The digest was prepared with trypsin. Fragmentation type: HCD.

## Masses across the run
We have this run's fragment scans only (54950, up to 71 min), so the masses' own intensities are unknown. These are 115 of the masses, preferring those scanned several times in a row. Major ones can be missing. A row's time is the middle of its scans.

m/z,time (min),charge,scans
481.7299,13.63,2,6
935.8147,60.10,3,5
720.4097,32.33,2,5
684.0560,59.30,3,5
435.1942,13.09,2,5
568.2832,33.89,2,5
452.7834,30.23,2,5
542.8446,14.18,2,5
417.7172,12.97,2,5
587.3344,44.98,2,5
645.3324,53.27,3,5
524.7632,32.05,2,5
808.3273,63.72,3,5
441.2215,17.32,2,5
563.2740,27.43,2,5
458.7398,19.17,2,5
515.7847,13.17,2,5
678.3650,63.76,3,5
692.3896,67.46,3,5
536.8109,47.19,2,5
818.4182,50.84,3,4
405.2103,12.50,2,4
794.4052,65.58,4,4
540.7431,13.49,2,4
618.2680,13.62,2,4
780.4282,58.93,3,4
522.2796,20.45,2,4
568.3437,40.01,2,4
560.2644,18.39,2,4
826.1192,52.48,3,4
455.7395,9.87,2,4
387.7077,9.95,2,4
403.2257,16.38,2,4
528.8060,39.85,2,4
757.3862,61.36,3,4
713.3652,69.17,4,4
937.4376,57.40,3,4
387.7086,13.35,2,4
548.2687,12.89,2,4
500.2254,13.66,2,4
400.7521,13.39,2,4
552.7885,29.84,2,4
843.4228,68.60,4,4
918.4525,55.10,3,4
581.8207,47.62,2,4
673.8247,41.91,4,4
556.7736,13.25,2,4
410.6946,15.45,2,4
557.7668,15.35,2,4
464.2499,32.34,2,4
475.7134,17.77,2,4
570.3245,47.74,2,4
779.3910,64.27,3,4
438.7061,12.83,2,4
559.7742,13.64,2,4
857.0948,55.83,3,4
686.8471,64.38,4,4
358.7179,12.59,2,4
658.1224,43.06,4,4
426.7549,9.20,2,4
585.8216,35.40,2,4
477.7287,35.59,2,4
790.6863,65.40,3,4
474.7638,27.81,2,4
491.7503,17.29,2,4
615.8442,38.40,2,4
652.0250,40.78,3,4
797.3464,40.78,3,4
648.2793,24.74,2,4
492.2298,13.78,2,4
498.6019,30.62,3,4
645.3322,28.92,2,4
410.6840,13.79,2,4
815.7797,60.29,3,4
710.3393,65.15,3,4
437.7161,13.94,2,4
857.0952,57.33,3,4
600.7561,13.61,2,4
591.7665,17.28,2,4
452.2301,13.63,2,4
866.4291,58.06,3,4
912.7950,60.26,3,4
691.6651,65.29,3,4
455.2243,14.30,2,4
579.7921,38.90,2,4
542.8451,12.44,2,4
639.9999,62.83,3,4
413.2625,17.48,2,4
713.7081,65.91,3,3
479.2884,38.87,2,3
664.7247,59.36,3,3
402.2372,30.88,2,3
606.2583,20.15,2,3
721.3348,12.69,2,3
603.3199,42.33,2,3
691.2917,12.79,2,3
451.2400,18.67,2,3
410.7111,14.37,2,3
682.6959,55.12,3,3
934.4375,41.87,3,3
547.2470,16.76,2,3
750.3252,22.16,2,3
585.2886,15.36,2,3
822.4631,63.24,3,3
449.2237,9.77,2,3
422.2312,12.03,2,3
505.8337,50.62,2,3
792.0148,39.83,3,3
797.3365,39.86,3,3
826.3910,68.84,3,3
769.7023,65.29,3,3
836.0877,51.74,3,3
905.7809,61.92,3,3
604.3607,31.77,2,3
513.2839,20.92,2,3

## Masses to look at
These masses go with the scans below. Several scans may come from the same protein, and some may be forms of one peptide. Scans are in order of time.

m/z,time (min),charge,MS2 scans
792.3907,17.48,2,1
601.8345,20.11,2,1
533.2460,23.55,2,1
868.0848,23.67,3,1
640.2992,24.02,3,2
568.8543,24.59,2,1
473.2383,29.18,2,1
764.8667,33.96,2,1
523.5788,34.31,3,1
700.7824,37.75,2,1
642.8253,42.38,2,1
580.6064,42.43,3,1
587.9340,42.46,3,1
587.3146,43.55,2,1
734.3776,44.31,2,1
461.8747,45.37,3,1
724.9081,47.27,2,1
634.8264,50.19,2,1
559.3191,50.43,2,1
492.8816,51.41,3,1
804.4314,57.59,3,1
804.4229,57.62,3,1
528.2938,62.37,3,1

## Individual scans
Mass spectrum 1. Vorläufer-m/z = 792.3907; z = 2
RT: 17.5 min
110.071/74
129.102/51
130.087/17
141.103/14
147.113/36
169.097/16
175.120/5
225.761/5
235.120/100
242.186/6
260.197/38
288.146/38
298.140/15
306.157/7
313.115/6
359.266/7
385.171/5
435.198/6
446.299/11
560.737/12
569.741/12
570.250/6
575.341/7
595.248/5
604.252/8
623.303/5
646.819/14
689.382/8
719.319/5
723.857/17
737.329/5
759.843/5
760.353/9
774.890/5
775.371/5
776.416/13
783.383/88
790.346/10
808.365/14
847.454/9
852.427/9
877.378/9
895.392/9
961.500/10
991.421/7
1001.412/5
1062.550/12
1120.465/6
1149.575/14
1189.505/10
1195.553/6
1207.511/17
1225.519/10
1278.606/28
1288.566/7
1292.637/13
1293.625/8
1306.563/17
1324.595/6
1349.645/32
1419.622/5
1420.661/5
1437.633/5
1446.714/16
Ranked matches:
- HPAESTNASNESVLK: 90%
Annotated peaks: imm. H (110.071) | y1-H2O (129.102) | y1-NH3 (130.087) | int. PA-CO (141.103) | y1 (147.113) | int. PA (169.097) | b2 (235.120) | y2-H2O (242.186) | y2 (260.197) | b3-H2O (288.146) | int. PAE (298.140) | b3 (306.157) | y3 (359.266) | int. PAES (385.171) | b4 (435.198) | y4 (446.299) | b11-H2O++ (560.737) | b11++ (569.741) | y5 (575.341) | b12-H2O++ (604.252) | y6 (689.382) | b7-H2O (719.319) | y14++ (723.857) | b7 (737.329) | y7 (776.416) | p-H2O++ (783.383) | b8-H2O (790.346) | b8 (808.365) | y8 (847.454) | b9-H2O (877.378) | b9 (895.392) | y9 (961.500) | b10-H2O (991.421) | y10 (1062.550) | b11-H2O (1120.465) | y11 (1149.575) | b12-H2O (1207.511) | b12 (1225.519) | y12 (1278.606) | b13-H2O (1306.563) | b13 (1324.595) | y13 (1349.645) | y14 (1446.714)

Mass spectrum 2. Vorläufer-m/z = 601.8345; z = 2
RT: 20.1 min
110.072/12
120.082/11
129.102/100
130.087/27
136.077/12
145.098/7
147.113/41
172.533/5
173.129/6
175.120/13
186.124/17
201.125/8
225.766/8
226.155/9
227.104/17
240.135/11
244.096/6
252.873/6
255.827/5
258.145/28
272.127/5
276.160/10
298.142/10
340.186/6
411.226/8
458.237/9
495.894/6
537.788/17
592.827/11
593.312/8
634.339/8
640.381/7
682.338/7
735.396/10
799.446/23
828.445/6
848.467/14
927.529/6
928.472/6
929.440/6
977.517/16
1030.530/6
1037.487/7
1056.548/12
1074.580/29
Ranked matches:
- KPELTATSVEK: 99%
Annotated peaks: y1-H2O (129.102) | y1-NH3 (130.087) | y1 (147.113) | b2 (226.155) | int. PE (227.104) | y2-H2O (258.145) | y2 (276.160) | int. PEL (340.186) | y10++ (537.788) | p-H2O++ (592.827) | p-NH3++ (593.312) | y6 (634.339) | y7 (735.396) | b8 (828.445) | y8 (848.467) | b9 (927.529) | y9 (977.517) | b10 (1056.548) | y10 (1074.580)

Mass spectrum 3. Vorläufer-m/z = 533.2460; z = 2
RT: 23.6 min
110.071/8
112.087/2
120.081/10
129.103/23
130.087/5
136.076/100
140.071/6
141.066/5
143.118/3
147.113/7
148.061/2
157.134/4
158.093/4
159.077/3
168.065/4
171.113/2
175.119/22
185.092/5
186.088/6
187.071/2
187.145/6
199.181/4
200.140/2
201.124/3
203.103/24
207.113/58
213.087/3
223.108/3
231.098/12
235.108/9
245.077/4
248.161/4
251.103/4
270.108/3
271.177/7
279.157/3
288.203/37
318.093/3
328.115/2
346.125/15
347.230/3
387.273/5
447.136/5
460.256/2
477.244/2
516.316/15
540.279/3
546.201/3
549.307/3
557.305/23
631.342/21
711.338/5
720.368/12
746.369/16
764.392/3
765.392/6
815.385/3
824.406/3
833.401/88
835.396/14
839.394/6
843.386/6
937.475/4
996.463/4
Ranked matches:
- TEDYPGDIR: 99%
Annotated peaks: imm. R-NH3 (112.087) | imm. Y (136.076) | y1-NH3 (158.093) | y1 (175.119) | a2 (203.103) | b2-H2O (213.087) | b2 (231.098) | int. ED (245.077) | int. PGD (270.108) | y2-NH3 (271.177) | y5++ (279.157) | y2 (288.203) | b3-H2O (328.115) | b3 (346.125) | y4 (460.256) | y5-NH3 (540.279) | y5 (557.305) | y6 (720.368) | y7 (835.396)

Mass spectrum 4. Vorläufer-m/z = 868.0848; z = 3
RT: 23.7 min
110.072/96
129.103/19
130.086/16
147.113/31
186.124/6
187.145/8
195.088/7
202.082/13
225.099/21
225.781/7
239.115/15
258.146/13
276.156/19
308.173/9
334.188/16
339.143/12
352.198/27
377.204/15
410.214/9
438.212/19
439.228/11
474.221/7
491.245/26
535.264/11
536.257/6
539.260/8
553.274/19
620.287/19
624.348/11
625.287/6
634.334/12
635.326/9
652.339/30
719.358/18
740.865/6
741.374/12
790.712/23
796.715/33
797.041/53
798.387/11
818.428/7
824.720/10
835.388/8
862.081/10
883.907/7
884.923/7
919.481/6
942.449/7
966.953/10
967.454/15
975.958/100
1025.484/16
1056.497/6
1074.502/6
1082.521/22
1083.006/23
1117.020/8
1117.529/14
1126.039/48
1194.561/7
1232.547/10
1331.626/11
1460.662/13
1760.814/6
Ranked matches:
- LTHSNVPEEDRYGNATVVENTEK: 99%
Annotated peaks: imm. H (110.072) | y1-H2O (129.103) | y1-NH3 (130.086) | y1 (147.113) | a2 (187.145) | int. SN (202.082) | int. HS (225.099) | int. TH (239.115) | y2-H2O (258.146) | y2 (276.156) | b3-H2O (334.188) | int. HSN (339.143) | b3 (352.198) | y3 (377.204) | int. HSNV (438.212) | b4 (439.228) | y4-NH3 (474.221) | y4 (491.245) | b5-H2O (535.264) | b5 (553.274) | y5 (620.287) | a6 (624.348) | b6-H2O (634.334) | b6-NH3 (635.326) | b6 (652.339) | y6 (719.358) | y13++ (740.865) | y14++ (798.387) | y7 (818.428) | p-H2O+++ (862.081) | b16-H2O++ (883.907) | y8 (919.481) | b17++ (942.449) | y17-H2O++ (966.953) | y17-NH3++ (967.454) | y17++ (975.958) | y18++ (1025.484) | b19++ (1056.497) | y19++ (1082.521) | y20-H2O++ (1117.020) | y20-NH3++ (1117.529) | y20++ (1126.039) | y21++ (1194.561)

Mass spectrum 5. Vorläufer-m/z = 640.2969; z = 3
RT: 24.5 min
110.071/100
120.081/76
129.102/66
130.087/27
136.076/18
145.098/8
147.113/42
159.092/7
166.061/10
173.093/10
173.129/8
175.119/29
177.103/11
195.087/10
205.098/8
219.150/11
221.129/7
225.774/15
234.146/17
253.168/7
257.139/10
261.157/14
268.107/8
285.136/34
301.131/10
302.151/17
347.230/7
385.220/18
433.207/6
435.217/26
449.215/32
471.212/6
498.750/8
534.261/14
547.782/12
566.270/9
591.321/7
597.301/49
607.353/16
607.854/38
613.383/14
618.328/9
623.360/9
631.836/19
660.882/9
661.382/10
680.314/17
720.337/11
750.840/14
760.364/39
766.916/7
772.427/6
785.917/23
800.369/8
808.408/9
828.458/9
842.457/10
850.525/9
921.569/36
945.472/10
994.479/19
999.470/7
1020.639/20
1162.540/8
Ranked matches:
- ATFVGSGHYAAHWTGDNK: 99%
Annotated peaks: imm. H (110.071) | imm. F (120.081) | y1-H2O (129.102) | y1-NH3 (130.087) | imm. Y (136.076) | a2 (145.098) | y1 (147.113) | imm. W (159.092) | b2 (173.093) | y2 (261.157) | b3-H2O (302.151) | y4 (433.207) | y5 (534.261) | y6 (720.337) | y14++ (750.840) | y15++ (800.369) | y9 (999.470) | y10 (1162.540)
Probably co-isolated: IRDPDYHVALRPHLSK, charge 3, m/z 639.69; its peaks: y2 (234.146) | y3 (347.230) | b3 (385.220) | b5 (597.301) | b6 (760.364) | y8 (921.569) | y9 (1020.639)

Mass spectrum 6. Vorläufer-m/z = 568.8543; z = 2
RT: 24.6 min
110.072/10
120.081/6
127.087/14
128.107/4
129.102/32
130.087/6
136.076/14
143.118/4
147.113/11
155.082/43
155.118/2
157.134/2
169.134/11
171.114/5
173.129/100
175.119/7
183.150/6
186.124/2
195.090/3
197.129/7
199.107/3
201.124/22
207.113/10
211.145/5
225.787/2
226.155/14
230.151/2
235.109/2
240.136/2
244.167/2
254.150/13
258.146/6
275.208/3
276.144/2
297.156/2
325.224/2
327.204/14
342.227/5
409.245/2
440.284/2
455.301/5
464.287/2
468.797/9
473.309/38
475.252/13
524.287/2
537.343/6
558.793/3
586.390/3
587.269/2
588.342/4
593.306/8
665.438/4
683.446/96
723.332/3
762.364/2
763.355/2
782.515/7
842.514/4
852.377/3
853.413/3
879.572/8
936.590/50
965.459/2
Ranked matches:
- TVGPVPLPTKK: 99%
Annotated peaks: int. GP-CO (127.087) | y1-H2O (129.102) | y1-NH3 (130.087) | y1 (147.113) | int. GP (155.082) | int. PV-CO (169.134) | int. PT-CO (171.114) | a2 (173.129) | int. PL-CO (183.150) | int. PV (197.129) | int. PT (199.107) | b2 (201.124) | int. PL (211.145) | a3 (230.151) | b3-H2O (240.136) | int. VGP (254.150) | b3 (258.146) | y2 (275.208) | int. PTK (327.204) | y6++ (342.227) | int. PLPT (409.245) | y8++ (440.284) | y4-H2O (455.301) | y9++ (468.797) | y4 (473.309) | int. PLPTK (537.343) | y5 (586.390) | y6-H2O (665.438) | y6 (683.446) | y7 (782.515) | y8 (879.572) | y9 (936.590)

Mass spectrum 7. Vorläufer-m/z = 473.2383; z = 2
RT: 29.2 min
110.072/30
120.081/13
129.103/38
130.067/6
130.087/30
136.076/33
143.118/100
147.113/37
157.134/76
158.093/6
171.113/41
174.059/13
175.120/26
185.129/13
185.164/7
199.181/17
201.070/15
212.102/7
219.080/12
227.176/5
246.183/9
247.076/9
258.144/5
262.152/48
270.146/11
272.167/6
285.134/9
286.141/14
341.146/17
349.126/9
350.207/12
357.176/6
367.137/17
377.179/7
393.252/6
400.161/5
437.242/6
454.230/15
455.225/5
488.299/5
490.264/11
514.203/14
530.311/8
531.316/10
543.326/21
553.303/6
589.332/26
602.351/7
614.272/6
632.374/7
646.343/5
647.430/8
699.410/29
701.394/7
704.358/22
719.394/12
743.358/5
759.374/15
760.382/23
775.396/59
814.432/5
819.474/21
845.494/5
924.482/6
Ranked matches:
- MDPNELVK: 90%
Annotated peaks: y1-H2O (129.103) | y1-NH3 (130.087) | y1 (147.113) | a2 (219.080) | y2 (246.183) | b2 (247.076) | y6++ (350.207) | y5 (602.351) | y6 (699.410) | y7 (814.432)

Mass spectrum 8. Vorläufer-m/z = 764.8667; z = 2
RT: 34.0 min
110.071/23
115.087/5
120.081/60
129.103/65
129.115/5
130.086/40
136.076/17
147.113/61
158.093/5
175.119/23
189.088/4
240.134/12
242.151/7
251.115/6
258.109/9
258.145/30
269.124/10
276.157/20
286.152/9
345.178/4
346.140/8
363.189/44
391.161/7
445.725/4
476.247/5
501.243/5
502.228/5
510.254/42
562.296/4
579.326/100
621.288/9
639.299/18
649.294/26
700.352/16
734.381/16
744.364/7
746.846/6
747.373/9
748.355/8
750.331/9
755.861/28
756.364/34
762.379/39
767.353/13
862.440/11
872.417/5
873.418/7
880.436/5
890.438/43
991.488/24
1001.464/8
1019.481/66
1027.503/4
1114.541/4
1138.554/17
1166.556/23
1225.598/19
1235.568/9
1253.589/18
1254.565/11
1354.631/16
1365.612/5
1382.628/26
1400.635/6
Ranked matches:
- ERESFIQEFSEK: 99%
Annotated peaks: imm. F (120.081) | y1-H2O (129.103) | imm. R (129.115) | y1-NH3 (130.086) | y1 (147.113) | int. IQ (242.151) | int. QE (258.109) | y2-H2O (258.145) | b2-NH3 (269.124) | y2 (276.157) | b2 (286.152) | y3-H2O (345.178) | y3 (363.189) | b7++ (445.725) | b8-H2O++ (501.243) | b4 (502.228) | y4 (510.254) | y5-H2O (621.288) | y5 (639.299) | b5 (649.294) | y11++ (700.352) | a6 (734.381) | b6-H2O (744.364) | y6-NH3 (750.331) | p-H2O++ (755.861) | p-NH3++ (756.364) | b6 (762.379) | y6 (767.353) | y7-H2O (862.440) | b7-H2O (872.417) | b7-NH3 (873.418) | y7 (880.436) | b7 (890.438) | a8 (991.488) | b8-H2O (1001.464) | b8 (1019.481) | y8 (1027.503) | y9 (1114.541) | a9 (1138.554) | b9 (1166.556) | y10-H2O (1225.598) | b10-H2O (1235.568) | b10 (1253.589) | a11 (1354.631) | b11-NH3 (1365.612) | b11 (1382.628)

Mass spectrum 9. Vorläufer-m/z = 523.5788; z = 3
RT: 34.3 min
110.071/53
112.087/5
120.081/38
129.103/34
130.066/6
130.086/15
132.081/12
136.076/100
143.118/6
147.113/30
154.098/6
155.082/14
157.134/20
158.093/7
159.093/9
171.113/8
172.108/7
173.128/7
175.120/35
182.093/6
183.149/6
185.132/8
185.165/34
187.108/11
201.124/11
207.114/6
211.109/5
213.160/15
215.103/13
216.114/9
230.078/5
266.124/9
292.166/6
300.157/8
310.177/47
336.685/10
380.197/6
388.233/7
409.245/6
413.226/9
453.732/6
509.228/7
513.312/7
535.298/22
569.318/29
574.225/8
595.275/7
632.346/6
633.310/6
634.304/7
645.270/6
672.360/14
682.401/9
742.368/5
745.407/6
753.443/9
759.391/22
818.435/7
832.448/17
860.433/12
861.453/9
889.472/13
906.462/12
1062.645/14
Ranked matches:
- QAYNDAFSHFNVR: 99%
Annotated peaks: imm. H (110.071) | imm. R-NH3 (112.087) | imm. F (120.081) | imm. Y (136.076) | y1-NH3 (158.093) | a2 (172.108) | y1 (175.120) | b2-H2O (182.093) | int. ND (230.078) | y5++ (336.685) | y6++ (380.197) | y3 (388.233) | y7++ (453.732) | y4 (535.298) | b5-H2O (574.225) | y10-NH3++ (595.275) | b6-H2O (645.270) | y5 (672.360) | y6-NH3 (742.368) | y6 (759.391) | y7 (906.462)

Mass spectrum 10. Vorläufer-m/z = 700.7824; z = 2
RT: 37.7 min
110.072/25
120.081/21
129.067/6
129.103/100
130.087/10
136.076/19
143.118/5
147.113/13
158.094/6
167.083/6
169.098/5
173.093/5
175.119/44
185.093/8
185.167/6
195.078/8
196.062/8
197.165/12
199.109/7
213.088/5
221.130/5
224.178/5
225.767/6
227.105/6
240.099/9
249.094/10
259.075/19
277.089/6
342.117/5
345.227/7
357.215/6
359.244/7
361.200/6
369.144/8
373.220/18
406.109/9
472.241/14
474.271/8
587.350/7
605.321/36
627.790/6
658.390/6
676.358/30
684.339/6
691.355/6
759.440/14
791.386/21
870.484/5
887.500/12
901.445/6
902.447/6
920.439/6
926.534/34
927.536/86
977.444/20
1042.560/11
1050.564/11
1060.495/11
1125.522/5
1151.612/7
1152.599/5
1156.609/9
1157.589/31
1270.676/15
Ranked matches:
- EM[Oxidation]M[Oxidation]GEDAPFWR: 99%
Annotated peaks: imm. F (120.081) | y1-NH3 (158.094) | y1 (175.119) | b2-CH4SO (213.088) | a2 (249.094) | b2-H2O (259.075) | b2 (277.089) | y2 (361.200) | b3-H2O (406.109) | y4 (605.321) | y5 (676.358) | y6 (791.386) | y8 (977.444) | y9-CH4SO (1060.495)
Probably co-isolated: KIDDPELLEAVR, charge 2, m/z 699.39; its peaks: y3 (345.227) | b3 (357.215) | b4 (472.241) | y4 (474.271) | y5 (587.350) | y8 (926.534)

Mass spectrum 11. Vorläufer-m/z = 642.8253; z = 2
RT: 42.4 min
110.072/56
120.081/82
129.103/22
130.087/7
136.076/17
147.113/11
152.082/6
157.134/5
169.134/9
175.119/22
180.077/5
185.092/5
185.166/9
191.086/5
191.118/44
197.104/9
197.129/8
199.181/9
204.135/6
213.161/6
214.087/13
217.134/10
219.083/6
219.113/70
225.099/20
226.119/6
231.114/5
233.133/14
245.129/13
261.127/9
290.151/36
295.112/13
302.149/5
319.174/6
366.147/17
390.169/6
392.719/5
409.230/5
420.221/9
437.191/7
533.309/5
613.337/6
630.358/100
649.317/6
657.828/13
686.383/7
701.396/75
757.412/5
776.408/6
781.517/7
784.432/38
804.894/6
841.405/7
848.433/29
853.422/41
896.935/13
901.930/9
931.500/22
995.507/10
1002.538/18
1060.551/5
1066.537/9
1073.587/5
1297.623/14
Ranked matches:
- FAAFM[Oxidation]APLTSGR: 99%
Annotated peaks: imm. F (120.081) | y1 (175.119) | int. M[Oxidation]A-CO (191.086) | a2 (191.118) | int. M[Oxidation]A (219.083) | b2 (219.113) | b3 (290.151) | int. FM[Oxidation] (295.112) | y3-NH3 (302.149) | y3 (319.174) | int. AFM[Oxidation] (366.147) | y4 (420.221) | y5 (533.309) | y6-NH3 (613.337) | y6 (630.358) | y7 (701.396) | y8-CH4SO (784.432) | y8 (848.433) | y9-CH4SO (931.500) | y9 (995.507) | y10-CH4SO (1002.538) | y10 (1066.537)

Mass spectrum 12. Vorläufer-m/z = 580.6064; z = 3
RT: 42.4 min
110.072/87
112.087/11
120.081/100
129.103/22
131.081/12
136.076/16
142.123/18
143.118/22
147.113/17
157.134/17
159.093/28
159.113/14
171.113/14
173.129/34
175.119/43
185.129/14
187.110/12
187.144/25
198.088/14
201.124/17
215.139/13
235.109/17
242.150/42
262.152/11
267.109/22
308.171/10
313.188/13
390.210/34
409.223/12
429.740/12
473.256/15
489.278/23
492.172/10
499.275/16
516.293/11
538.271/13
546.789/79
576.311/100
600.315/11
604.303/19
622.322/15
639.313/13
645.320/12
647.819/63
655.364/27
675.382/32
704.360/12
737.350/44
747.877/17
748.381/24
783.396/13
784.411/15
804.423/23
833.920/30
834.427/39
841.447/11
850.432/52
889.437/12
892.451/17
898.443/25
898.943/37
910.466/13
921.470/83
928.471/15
Ranked matches:
- GTGLSEDFEEVSVQSR: 90%
Annotated peaks: imm. R-NH3 (112.087) | imm. F (120.081) | a2 (131.081) | y1 (175.119) | b3-H2O (198.088) | y2 (262.152) | y3 (390.210) | y4 (489.278) | y5 (576.311) | y6 (675.382) | y7 (804.423)

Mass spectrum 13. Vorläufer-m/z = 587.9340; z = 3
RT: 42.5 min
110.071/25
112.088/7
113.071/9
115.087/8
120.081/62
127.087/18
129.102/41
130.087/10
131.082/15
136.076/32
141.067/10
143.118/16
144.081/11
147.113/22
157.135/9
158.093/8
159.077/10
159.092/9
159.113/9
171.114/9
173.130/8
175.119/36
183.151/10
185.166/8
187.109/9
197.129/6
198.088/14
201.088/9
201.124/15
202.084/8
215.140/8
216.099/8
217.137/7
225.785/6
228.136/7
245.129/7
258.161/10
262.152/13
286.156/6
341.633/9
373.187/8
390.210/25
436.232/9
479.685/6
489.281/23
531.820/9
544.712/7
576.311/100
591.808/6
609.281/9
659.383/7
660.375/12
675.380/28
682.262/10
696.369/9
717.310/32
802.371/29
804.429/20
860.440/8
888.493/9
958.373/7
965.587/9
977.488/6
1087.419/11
Compared with scan 12, this peptide measures about 21.98 Da heavier. Recurring here: that scan's y1, y2, y3, y4, y5, y6 and y7.
Ranked matches:
- GTGLSEDFEEVSVQSR + a sodium ion in place of a proton (+21.982 Da) (site open): 90%
Annotated peaks: imm. R-NH3 (112.088) | imm. F (120.081) | a2 (131.082) | b2-H2O (141.067) | int. GL-CO (143.118) | y1-NH3 (158.093) | b2 (159.077) | int. VS-CO (159.113) | int. GL (171.114) | int. LS-CO (173.130) | y1 (175.119) | int. VS (187.109) | b3-H2O (198.088) | int. LS (201.124) | b3 (216.099) | int. VQ (228.136) | y2-NH3 (245.129) | y2 (262.152) | y3-NH3 (373.187) | y3 (390.210) | y4 (489.281) | y5 (576.311) | y10++ (609.281) | y6 (675.380) | b7 (682.262) | y12++ (717.310) | y14++ (802.371) | y7 (804.429) | b9 (958.373) | b10 (1087.419)

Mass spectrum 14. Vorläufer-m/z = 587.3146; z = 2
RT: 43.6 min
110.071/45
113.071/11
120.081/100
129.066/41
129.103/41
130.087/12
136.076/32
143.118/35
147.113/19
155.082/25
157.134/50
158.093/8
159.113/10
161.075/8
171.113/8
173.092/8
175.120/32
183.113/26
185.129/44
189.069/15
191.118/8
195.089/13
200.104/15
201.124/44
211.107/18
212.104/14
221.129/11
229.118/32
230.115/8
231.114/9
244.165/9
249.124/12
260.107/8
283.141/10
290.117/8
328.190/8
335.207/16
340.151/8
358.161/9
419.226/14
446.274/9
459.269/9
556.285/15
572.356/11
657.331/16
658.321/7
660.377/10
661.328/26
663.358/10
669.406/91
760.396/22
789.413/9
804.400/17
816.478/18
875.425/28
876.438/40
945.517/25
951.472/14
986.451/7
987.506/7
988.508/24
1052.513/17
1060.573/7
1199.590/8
Ranked matches:
- ALLDVSDNLGR with an M+1 precursor: 95%
Annotated peaks: a2 (157.134) | y1-NH3 (158.093) | y1 (175.120) | b2 (185.129) | y4 (459.269) | y5-H2O (556.285) | y6 (661.328) | y7 (760.396) | y8 (875.425) | y9 (988.508)
Probably co-isolated: EVEFPGQVLR, charge 2, m/z 587.32; its peaks: b2 (229.118) | b3 (358.161) | y5 (572.356) | y6 (669.406) | y7 (816.478) | y8 (945.517)

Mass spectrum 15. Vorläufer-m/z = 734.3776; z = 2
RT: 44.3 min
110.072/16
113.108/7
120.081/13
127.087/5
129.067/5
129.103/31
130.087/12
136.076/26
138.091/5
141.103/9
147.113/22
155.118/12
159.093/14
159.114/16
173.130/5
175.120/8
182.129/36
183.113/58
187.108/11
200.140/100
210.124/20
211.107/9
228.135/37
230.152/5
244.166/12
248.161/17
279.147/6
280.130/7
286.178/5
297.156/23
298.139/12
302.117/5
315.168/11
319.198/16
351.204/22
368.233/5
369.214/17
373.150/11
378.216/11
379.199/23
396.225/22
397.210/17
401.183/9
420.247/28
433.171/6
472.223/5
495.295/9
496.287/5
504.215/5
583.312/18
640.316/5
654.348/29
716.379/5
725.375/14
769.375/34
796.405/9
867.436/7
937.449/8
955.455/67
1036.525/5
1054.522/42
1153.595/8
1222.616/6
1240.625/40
Ranked matches:
- QVSVVWDAYTATK: 99%
Annotated peaks: y1-H2O (129.103) | y1-NH3 (130.087) | imm. Y (136.076) | y1 (147.113) | imm. W (159.093) | int. VS-CO (159.114) | int. VS (187.108) | a2 (200.140) | b2-H2O (210.124) | b2-NH3 (211.107) | b2 (228.135) | y2-H2O (230.152) | y2 (248.161) | int. VSV (286.178) | b3-H2O (297.156) | b3-NH3 (298.139) | int. WD (302.117) | b3 (315.168) | y3 (319.198) | int. WDA (373.150) | b4-H2O (396.225) | b4-NH3 (397.210) | int. VWD (401.183) | y4 (420.247) | int. VWDA (472.223) | b5-H2O (495.295) | y5 (583.312) | y6 (654.348) | p-H2O++ (725.375) | y7 (769.375) | b7-H2O (796.405) | b8-H2O (867.436) | y8-H2O (937.449) | y8 (955.455) | y9 (1054.522) | y10 (1153.595) | y11-H2O (1222.616) | y11 (1240.625)

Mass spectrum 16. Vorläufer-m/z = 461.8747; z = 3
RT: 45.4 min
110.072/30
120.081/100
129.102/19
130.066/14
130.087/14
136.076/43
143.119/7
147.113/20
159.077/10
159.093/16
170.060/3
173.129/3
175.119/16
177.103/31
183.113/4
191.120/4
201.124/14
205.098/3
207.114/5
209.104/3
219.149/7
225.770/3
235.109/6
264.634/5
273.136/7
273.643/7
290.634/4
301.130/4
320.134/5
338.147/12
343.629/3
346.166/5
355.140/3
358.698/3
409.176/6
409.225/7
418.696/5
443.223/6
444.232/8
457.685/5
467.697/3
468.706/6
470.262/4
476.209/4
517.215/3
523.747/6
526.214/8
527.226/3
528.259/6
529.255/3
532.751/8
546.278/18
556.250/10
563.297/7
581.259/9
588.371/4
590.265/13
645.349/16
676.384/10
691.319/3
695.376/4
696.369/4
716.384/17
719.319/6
Ranked matches:
- GFDLDQISPPEK and a calcium ion in place of two protons (+37.947 Da), position not fixed by the fragments: 35%
Annotated peaks: imm. F (120.081) | y1-H2O (129.102) | y1-NH3 (130.087) | y1 (147.113) | a2 (177.103) | b2 (205.098) | y8-NH3++ (467.697) | y4 (470.262) | y8++ (476.209) | y9-H2O++ (523.747) | y9++ (532.751) | y10-H2O++ (581.259) | y10++ (590.265)

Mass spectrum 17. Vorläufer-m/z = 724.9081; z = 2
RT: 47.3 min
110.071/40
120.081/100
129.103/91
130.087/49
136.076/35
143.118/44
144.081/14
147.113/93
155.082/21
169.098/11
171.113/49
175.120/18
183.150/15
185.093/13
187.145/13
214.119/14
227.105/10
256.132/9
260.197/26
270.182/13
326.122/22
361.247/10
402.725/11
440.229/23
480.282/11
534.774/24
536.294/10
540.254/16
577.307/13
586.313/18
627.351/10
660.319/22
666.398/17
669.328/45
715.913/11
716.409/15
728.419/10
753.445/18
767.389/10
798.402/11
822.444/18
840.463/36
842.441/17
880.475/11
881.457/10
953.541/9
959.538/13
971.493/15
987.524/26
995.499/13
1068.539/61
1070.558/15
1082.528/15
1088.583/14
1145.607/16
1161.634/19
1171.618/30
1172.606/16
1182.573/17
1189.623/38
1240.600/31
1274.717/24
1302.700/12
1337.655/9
Ranked matches:
- RPADLLSSFTTIK: 99%
Annotated peaks: imm. F (120.081) | y1-H2O (129.103) | y1-NH3 (130.087) | y1 (147.113) | y2 (260.197) | y3 (361.247) | b4 (440.229) | b11-H2O++ (586.313) | b6 (666.398) | p-H2O++ (715.913) | p-NH3++ (716.409) | b8-H2O (822.444) | b8 (840.463) | a9 (959.538) | b9 (987.524) | b10-H2O (1070.558) | b10 (1088.583) | a11 (1161.634) | b11-H2O (1171.618) | b11-NH3 (1172.606) | b11 (1189.623) | y12-H2O (1274.717) | b12 (1302.700)

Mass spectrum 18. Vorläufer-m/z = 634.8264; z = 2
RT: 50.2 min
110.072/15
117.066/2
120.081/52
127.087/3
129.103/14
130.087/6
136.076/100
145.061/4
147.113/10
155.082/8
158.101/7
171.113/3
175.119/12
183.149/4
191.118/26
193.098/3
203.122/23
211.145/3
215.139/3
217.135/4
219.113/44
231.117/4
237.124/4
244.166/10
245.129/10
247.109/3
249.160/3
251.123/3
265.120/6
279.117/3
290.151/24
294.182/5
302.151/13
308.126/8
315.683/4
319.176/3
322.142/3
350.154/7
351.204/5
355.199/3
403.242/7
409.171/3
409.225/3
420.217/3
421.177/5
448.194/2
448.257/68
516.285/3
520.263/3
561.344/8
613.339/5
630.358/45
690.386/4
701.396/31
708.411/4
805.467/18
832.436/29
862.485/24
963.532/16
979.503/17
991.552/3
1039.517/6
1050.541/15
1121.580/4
Compared with scan 11, the neutral mass is about 16.00 Da lighter. Shared peaks include that scan's b2, b3, y1, y3, y4, y6 and y7. Moved by the same mass: scan 11's y8 to 832.436, y9 to 979.503, y10 to 1050.541.
Ranked matches:
- FAAFMAPLTSGR: 99%
Annotated peaks: int. SG-CO (117.066) | imm. F (120.081) | int. SG (145.061) | y1 (175.119) | int. PL-CO (183.149) | a2 (191.118) | int. PL (211.145) | int. LT (215.139) | b2 (219.113) | int. FM-CO (251.123) | int. FM (279.117) | b3 (290.151) | y6++ (315.683) | y3 (319.176) | int. AFM (350.154) | y7++ (351.204) | y4 (420.217) | y6 (630.358) | y7 (701.396) | y8 (832.436) | y9 (979.503) | y10 (1050.541) | y11 (1121.580)

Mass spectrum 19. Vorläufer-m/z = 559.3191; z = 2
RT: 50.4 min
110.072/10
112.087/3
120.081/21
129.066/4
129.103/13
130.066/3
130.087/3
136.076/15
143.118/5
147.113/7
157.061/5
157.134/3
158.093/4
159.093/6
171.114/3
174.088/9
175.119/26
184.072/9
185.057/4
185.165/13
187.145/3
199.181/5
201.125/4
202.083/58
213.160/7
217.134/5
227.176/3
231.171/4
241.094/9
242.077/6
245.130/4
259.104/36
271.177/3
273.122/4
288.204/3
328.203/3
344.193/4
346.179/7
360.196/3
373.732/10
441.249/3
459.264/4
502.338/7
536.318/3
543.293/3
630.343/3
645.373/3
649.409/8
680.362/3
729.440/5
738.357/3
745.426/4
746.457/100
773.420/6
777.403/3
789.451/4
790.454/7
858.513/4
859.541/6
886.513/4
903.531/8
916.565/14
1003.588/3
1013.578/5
Ranked matches:
- NSGIPFTIIR: 70%
- NSGLPFTIIR: 30%
I/L variants: identical fragment masses.
Annotated peaks (first sequence): imm. R-NH3 (112.087) | imm. F (120.081) | int. GI-CO (143.118) | y1-NH3 (158.093) | int. GI (171.114) | a2 (174.088) | y1 (175.119) | b2-H2O (184.072) | b2-NH3 (185.057) | int. II-CO (199.181) | b2 (202.083) | int. PF-CO (217.134) | int. II (227.176) | b3-H2O (241.094) | b3-NH3 (242.077) | int. PF (245.130) | b3 (259.104) | y2-NH3 (271.177) | y2 (288.204) | int. PFT (346.179) | y6++ (373.732) | int. IPFT (459.264) | y4 (502.338) | y5 (649.409) | y6 (746.457) | y7 (859.541) | y8 (916.565) | y9 (1003.588)

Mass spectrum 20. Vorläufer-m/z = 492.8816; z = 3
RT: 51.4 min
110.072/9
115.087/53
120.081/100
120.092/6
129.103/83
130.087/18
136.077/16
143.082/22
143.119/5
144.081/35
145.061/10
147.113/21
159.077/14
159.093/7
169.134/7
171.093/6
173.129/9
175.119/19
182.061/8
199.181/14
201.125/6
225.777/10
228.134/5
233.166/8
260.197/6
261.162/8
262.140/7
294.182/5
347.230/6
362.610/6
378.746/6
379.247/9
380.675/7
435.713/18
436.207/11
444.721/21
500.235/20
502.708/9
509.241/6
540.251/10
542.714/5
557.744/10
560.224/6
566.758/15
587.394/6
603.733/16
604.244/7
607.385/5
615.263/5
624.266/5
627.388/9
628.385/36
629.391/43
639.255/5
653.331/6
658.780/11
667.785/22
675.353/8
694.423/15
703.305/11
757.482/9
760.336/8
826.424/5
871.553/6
Ranked matches:
- AASDDEPFAGLAFK plus a calcium ion in place of two protons (+37.947 Da), site not determined: 90%
Annotated peaks: a2 (115.087) | imm. F (120.081) | y1-H2O (129.103) | y1-NH3 (130.087) | b2 (143.082) | y1 (147.113) | y2 (294.182) | y9-H2O++ (500.235) | y9++ (509.241) | y10++ (566.758) | y11-H2O++ (615.263) | y11++ (624.266) | y12-H2O++ (658.780) | y12++ (667.785) | y13++ (703.305)

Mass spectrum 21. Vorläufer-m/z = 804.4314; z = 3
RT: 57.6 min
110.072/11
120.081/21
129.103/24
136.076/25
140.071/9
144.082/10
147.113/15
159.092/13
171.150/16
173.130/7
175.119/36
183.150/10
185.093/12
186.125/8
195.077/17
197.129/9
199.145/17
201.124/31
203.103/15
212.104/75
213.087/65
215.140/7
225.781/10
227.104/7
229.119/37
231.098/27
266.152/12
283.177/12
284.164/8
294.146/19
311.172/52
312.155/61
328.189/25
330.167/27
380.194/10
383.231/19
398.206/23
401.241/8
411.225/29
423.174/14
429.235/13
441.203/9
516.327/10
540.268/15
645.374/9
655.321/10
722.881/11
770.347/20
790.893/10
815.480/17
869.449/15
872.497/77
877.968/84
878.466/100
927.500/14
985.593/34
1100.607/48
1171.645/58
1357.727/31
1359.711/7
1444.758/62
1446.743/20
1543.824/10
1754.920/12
Ranked matches:
- ETVVEVPNVSWADIGGLENVKR: 90%
Annotated peaks: imm. W (159.092) | int. VV-CO (171.150) | int. TV-CO (173.130) | y1 (175.119) | int. VP (197.129) | int. VV (199.145) | int. TV (201.124) | a2 (203.103) | int. PN (212.104) | b2-H2O (213.087) | int. VE (229.119) | b2 (231.098) | int. VPN (311.172) | b3-H2O (312.155) | int. VVE (328.189) | b3 (330.167) | int. PNVS (398.206) | a4 (401.241) | b4-H2O (411.225) | b4 (429.235) | y4 (516.327) | b5-H2O (540.268) | y5 (645.374) | int. PNVSWA (655.321) | y13++ (722.881) | y7 (815.480) | y16-NH3++ (869.449) | y8 (872.497) | y16++ (877.968) | y16++ 13C (878.466) | y17++ (927.500) | y10 (1100.607) | y11 (1171.645) | y12 (1357.727) | y13 (1444.758) | y14 (1543.824) | y16 (1754.920)

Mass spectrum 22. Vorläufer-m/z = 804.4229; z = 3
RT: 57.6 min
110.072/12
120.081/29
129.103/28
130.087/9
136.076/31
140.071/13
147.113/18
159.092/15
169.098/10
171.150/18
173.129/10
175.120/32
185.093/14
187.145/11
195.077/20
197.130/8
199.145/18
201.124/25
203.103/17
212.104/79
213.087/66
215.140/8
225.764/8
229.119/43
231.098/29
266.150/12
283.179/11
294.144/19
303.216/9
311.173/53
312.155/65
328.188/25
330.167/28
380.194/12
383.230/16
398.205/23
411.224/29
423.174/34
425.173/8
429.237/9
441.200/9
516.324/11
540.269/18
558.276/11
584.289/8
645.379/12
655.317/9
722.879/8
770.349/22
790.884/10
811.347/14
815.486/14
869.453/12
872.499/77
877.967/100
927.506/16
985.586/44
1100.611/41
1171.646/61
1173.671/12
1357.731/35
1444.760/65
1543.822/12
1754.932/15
The same precursor as scan 21 and at about the same time. Recurring here: scan 21's y11, y12, y13, y13++, y14, y16, y16++ and y17++.
Ranked matches:
- ETVVEVPNVSWADIGGLENVKR: 99%
Annotated peaks: imm. W (159.092) | int. VV-CO (171.150) | int. TV-CO (173.129) | y1 (175.120) | int. VP (197.130) | int. VV (199.145) | int. TV (201.124) | a2 (203.103) | int. PN (212.104) | b2-H2O (213.087) | int. VE (229.119) | b2 (231.098) | y2 (303.216) | int. VPN (311.173) | b3-H2O (312.155) | int. VVE (328.188) | b3 (330.167) | int. PNVS (398.205) | b4-H2O (411.224) | b4 (429.237) | y4 (516.324) | b5-H2O (540.269) | b5 (558.276) | int. PNVSW (584.289) | y5 (645.379) | y13++ (722.879) | y7 (815.486) | y16-NH3++ (869.453) | y8 (872.499) | y16++ (877.967) | y17++ (927.506) | y9 (985.586) | y10 (1100.611) | y11 (1171.646) | y12 (1357.731) | y13 (1444.760) | y14 (1543.822) | y16 (1754.932)

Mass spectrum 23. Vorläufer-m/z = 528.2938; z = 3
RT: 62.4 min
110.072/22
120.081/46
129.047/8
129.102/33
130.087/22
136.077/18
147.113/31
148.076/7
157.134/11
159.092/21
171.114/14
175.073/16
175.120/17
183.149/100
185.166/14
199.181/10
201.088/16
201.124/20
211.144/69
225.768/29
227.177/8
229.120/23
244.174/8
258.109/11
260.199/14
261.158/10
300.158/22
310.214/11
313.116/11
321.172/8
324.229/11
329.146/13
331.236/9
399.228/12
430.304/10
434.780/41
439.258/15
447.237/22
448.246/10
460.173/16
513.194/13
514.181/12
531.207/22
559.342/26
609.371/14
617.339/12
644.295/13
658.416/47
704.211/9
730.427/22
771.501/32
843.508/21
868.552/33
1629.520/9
Ranked matches:
- DSQEALAPLVEVALK: 50%
- DSQEALAPLVEVAIK: 50%
I/L variants: identical fragment masses.
Annotated peaks (first sequence): y1-H2O (129.102) | y1-NH3 (130.087) | y1 (147.113) | a2 (175.073) | y2 (260.199) | int. EVA (300.158) | int. PLV (310.214) | b3-H2O (313.116) | int. QEA (329.146) | y3 (331.236) | int. VEVA (399.228) | y4 (430.304) | y8++ (434.780) | int. PLVE (439.258) | b4 (460.173) | b5-H2O (513.194) | b5-NH3 (514.181) | b5 (531.207) | y5 (559.342) | b6 (644.295) | y6 (658.416) | y7 (771.501) | y8 (868.552)

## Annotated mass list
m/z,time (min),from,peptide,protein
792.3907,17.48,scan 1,HPAESTNASNESVLK,-
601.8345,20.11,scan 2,KPELTATSVEK,-
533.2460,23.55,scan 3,TEDYPGDIR,-
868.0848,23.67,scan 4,LTHSNVPEEDRYGNATVVENTEK,-
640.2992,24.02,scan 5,ATFVGSGHYAAHWTGDNK,-
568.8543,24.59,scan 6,TVGPVPLPTKK,-
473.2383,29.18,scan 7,MDPNELVK,-
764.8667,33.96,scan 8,ERESFIQEFSEK,-
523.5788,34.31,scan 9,QAYNDAFSHFNVR,-
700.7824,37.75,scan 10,EM[Oxidation]M[Oxidation]GEDAPFWR,-
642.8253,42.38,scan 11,FAAFM[Oxidation]APLTSGR,-
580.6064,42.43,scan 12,GTGLSEDFEEVSVQSR,-
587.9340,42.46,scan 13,GTGLSEDFEEVSVQSR with a sodium ion in place of a proton (+21.982 Da) (unlocalised),-
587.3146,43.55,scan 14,ALLDVSDNLGR with an M+1 precursor,-
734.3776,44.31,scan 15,QVSVVWDAYTATK,-
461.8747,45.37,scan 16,"GFDLDQISPPEK and a calcium ion in place of two protons (+37.947 Da), position not fixed by the fragments (only a guess)",-
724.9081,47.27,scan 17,RPADLLSSFTTIK,-
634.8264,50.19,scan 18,FAAFMAPLTSGR,-
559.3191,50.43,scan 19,NSGIPFTIIR (I or L uncertain),NAD(P)-binding domain-containing protein (A0A9R1IFK8)
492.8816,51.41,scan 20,AASDDEPFAGLAFK with a calcium ion in place of two protons (+37.947 Da); the site is not settled,-
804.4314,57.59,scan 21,ETVVEVPNVSWADIGGLENVKR,-
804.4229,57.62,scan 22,ETVVEVPNVSWADIGGLENVKR,-
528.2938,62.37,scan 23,DSQEALAPLVEVALK (I or L uncertain),-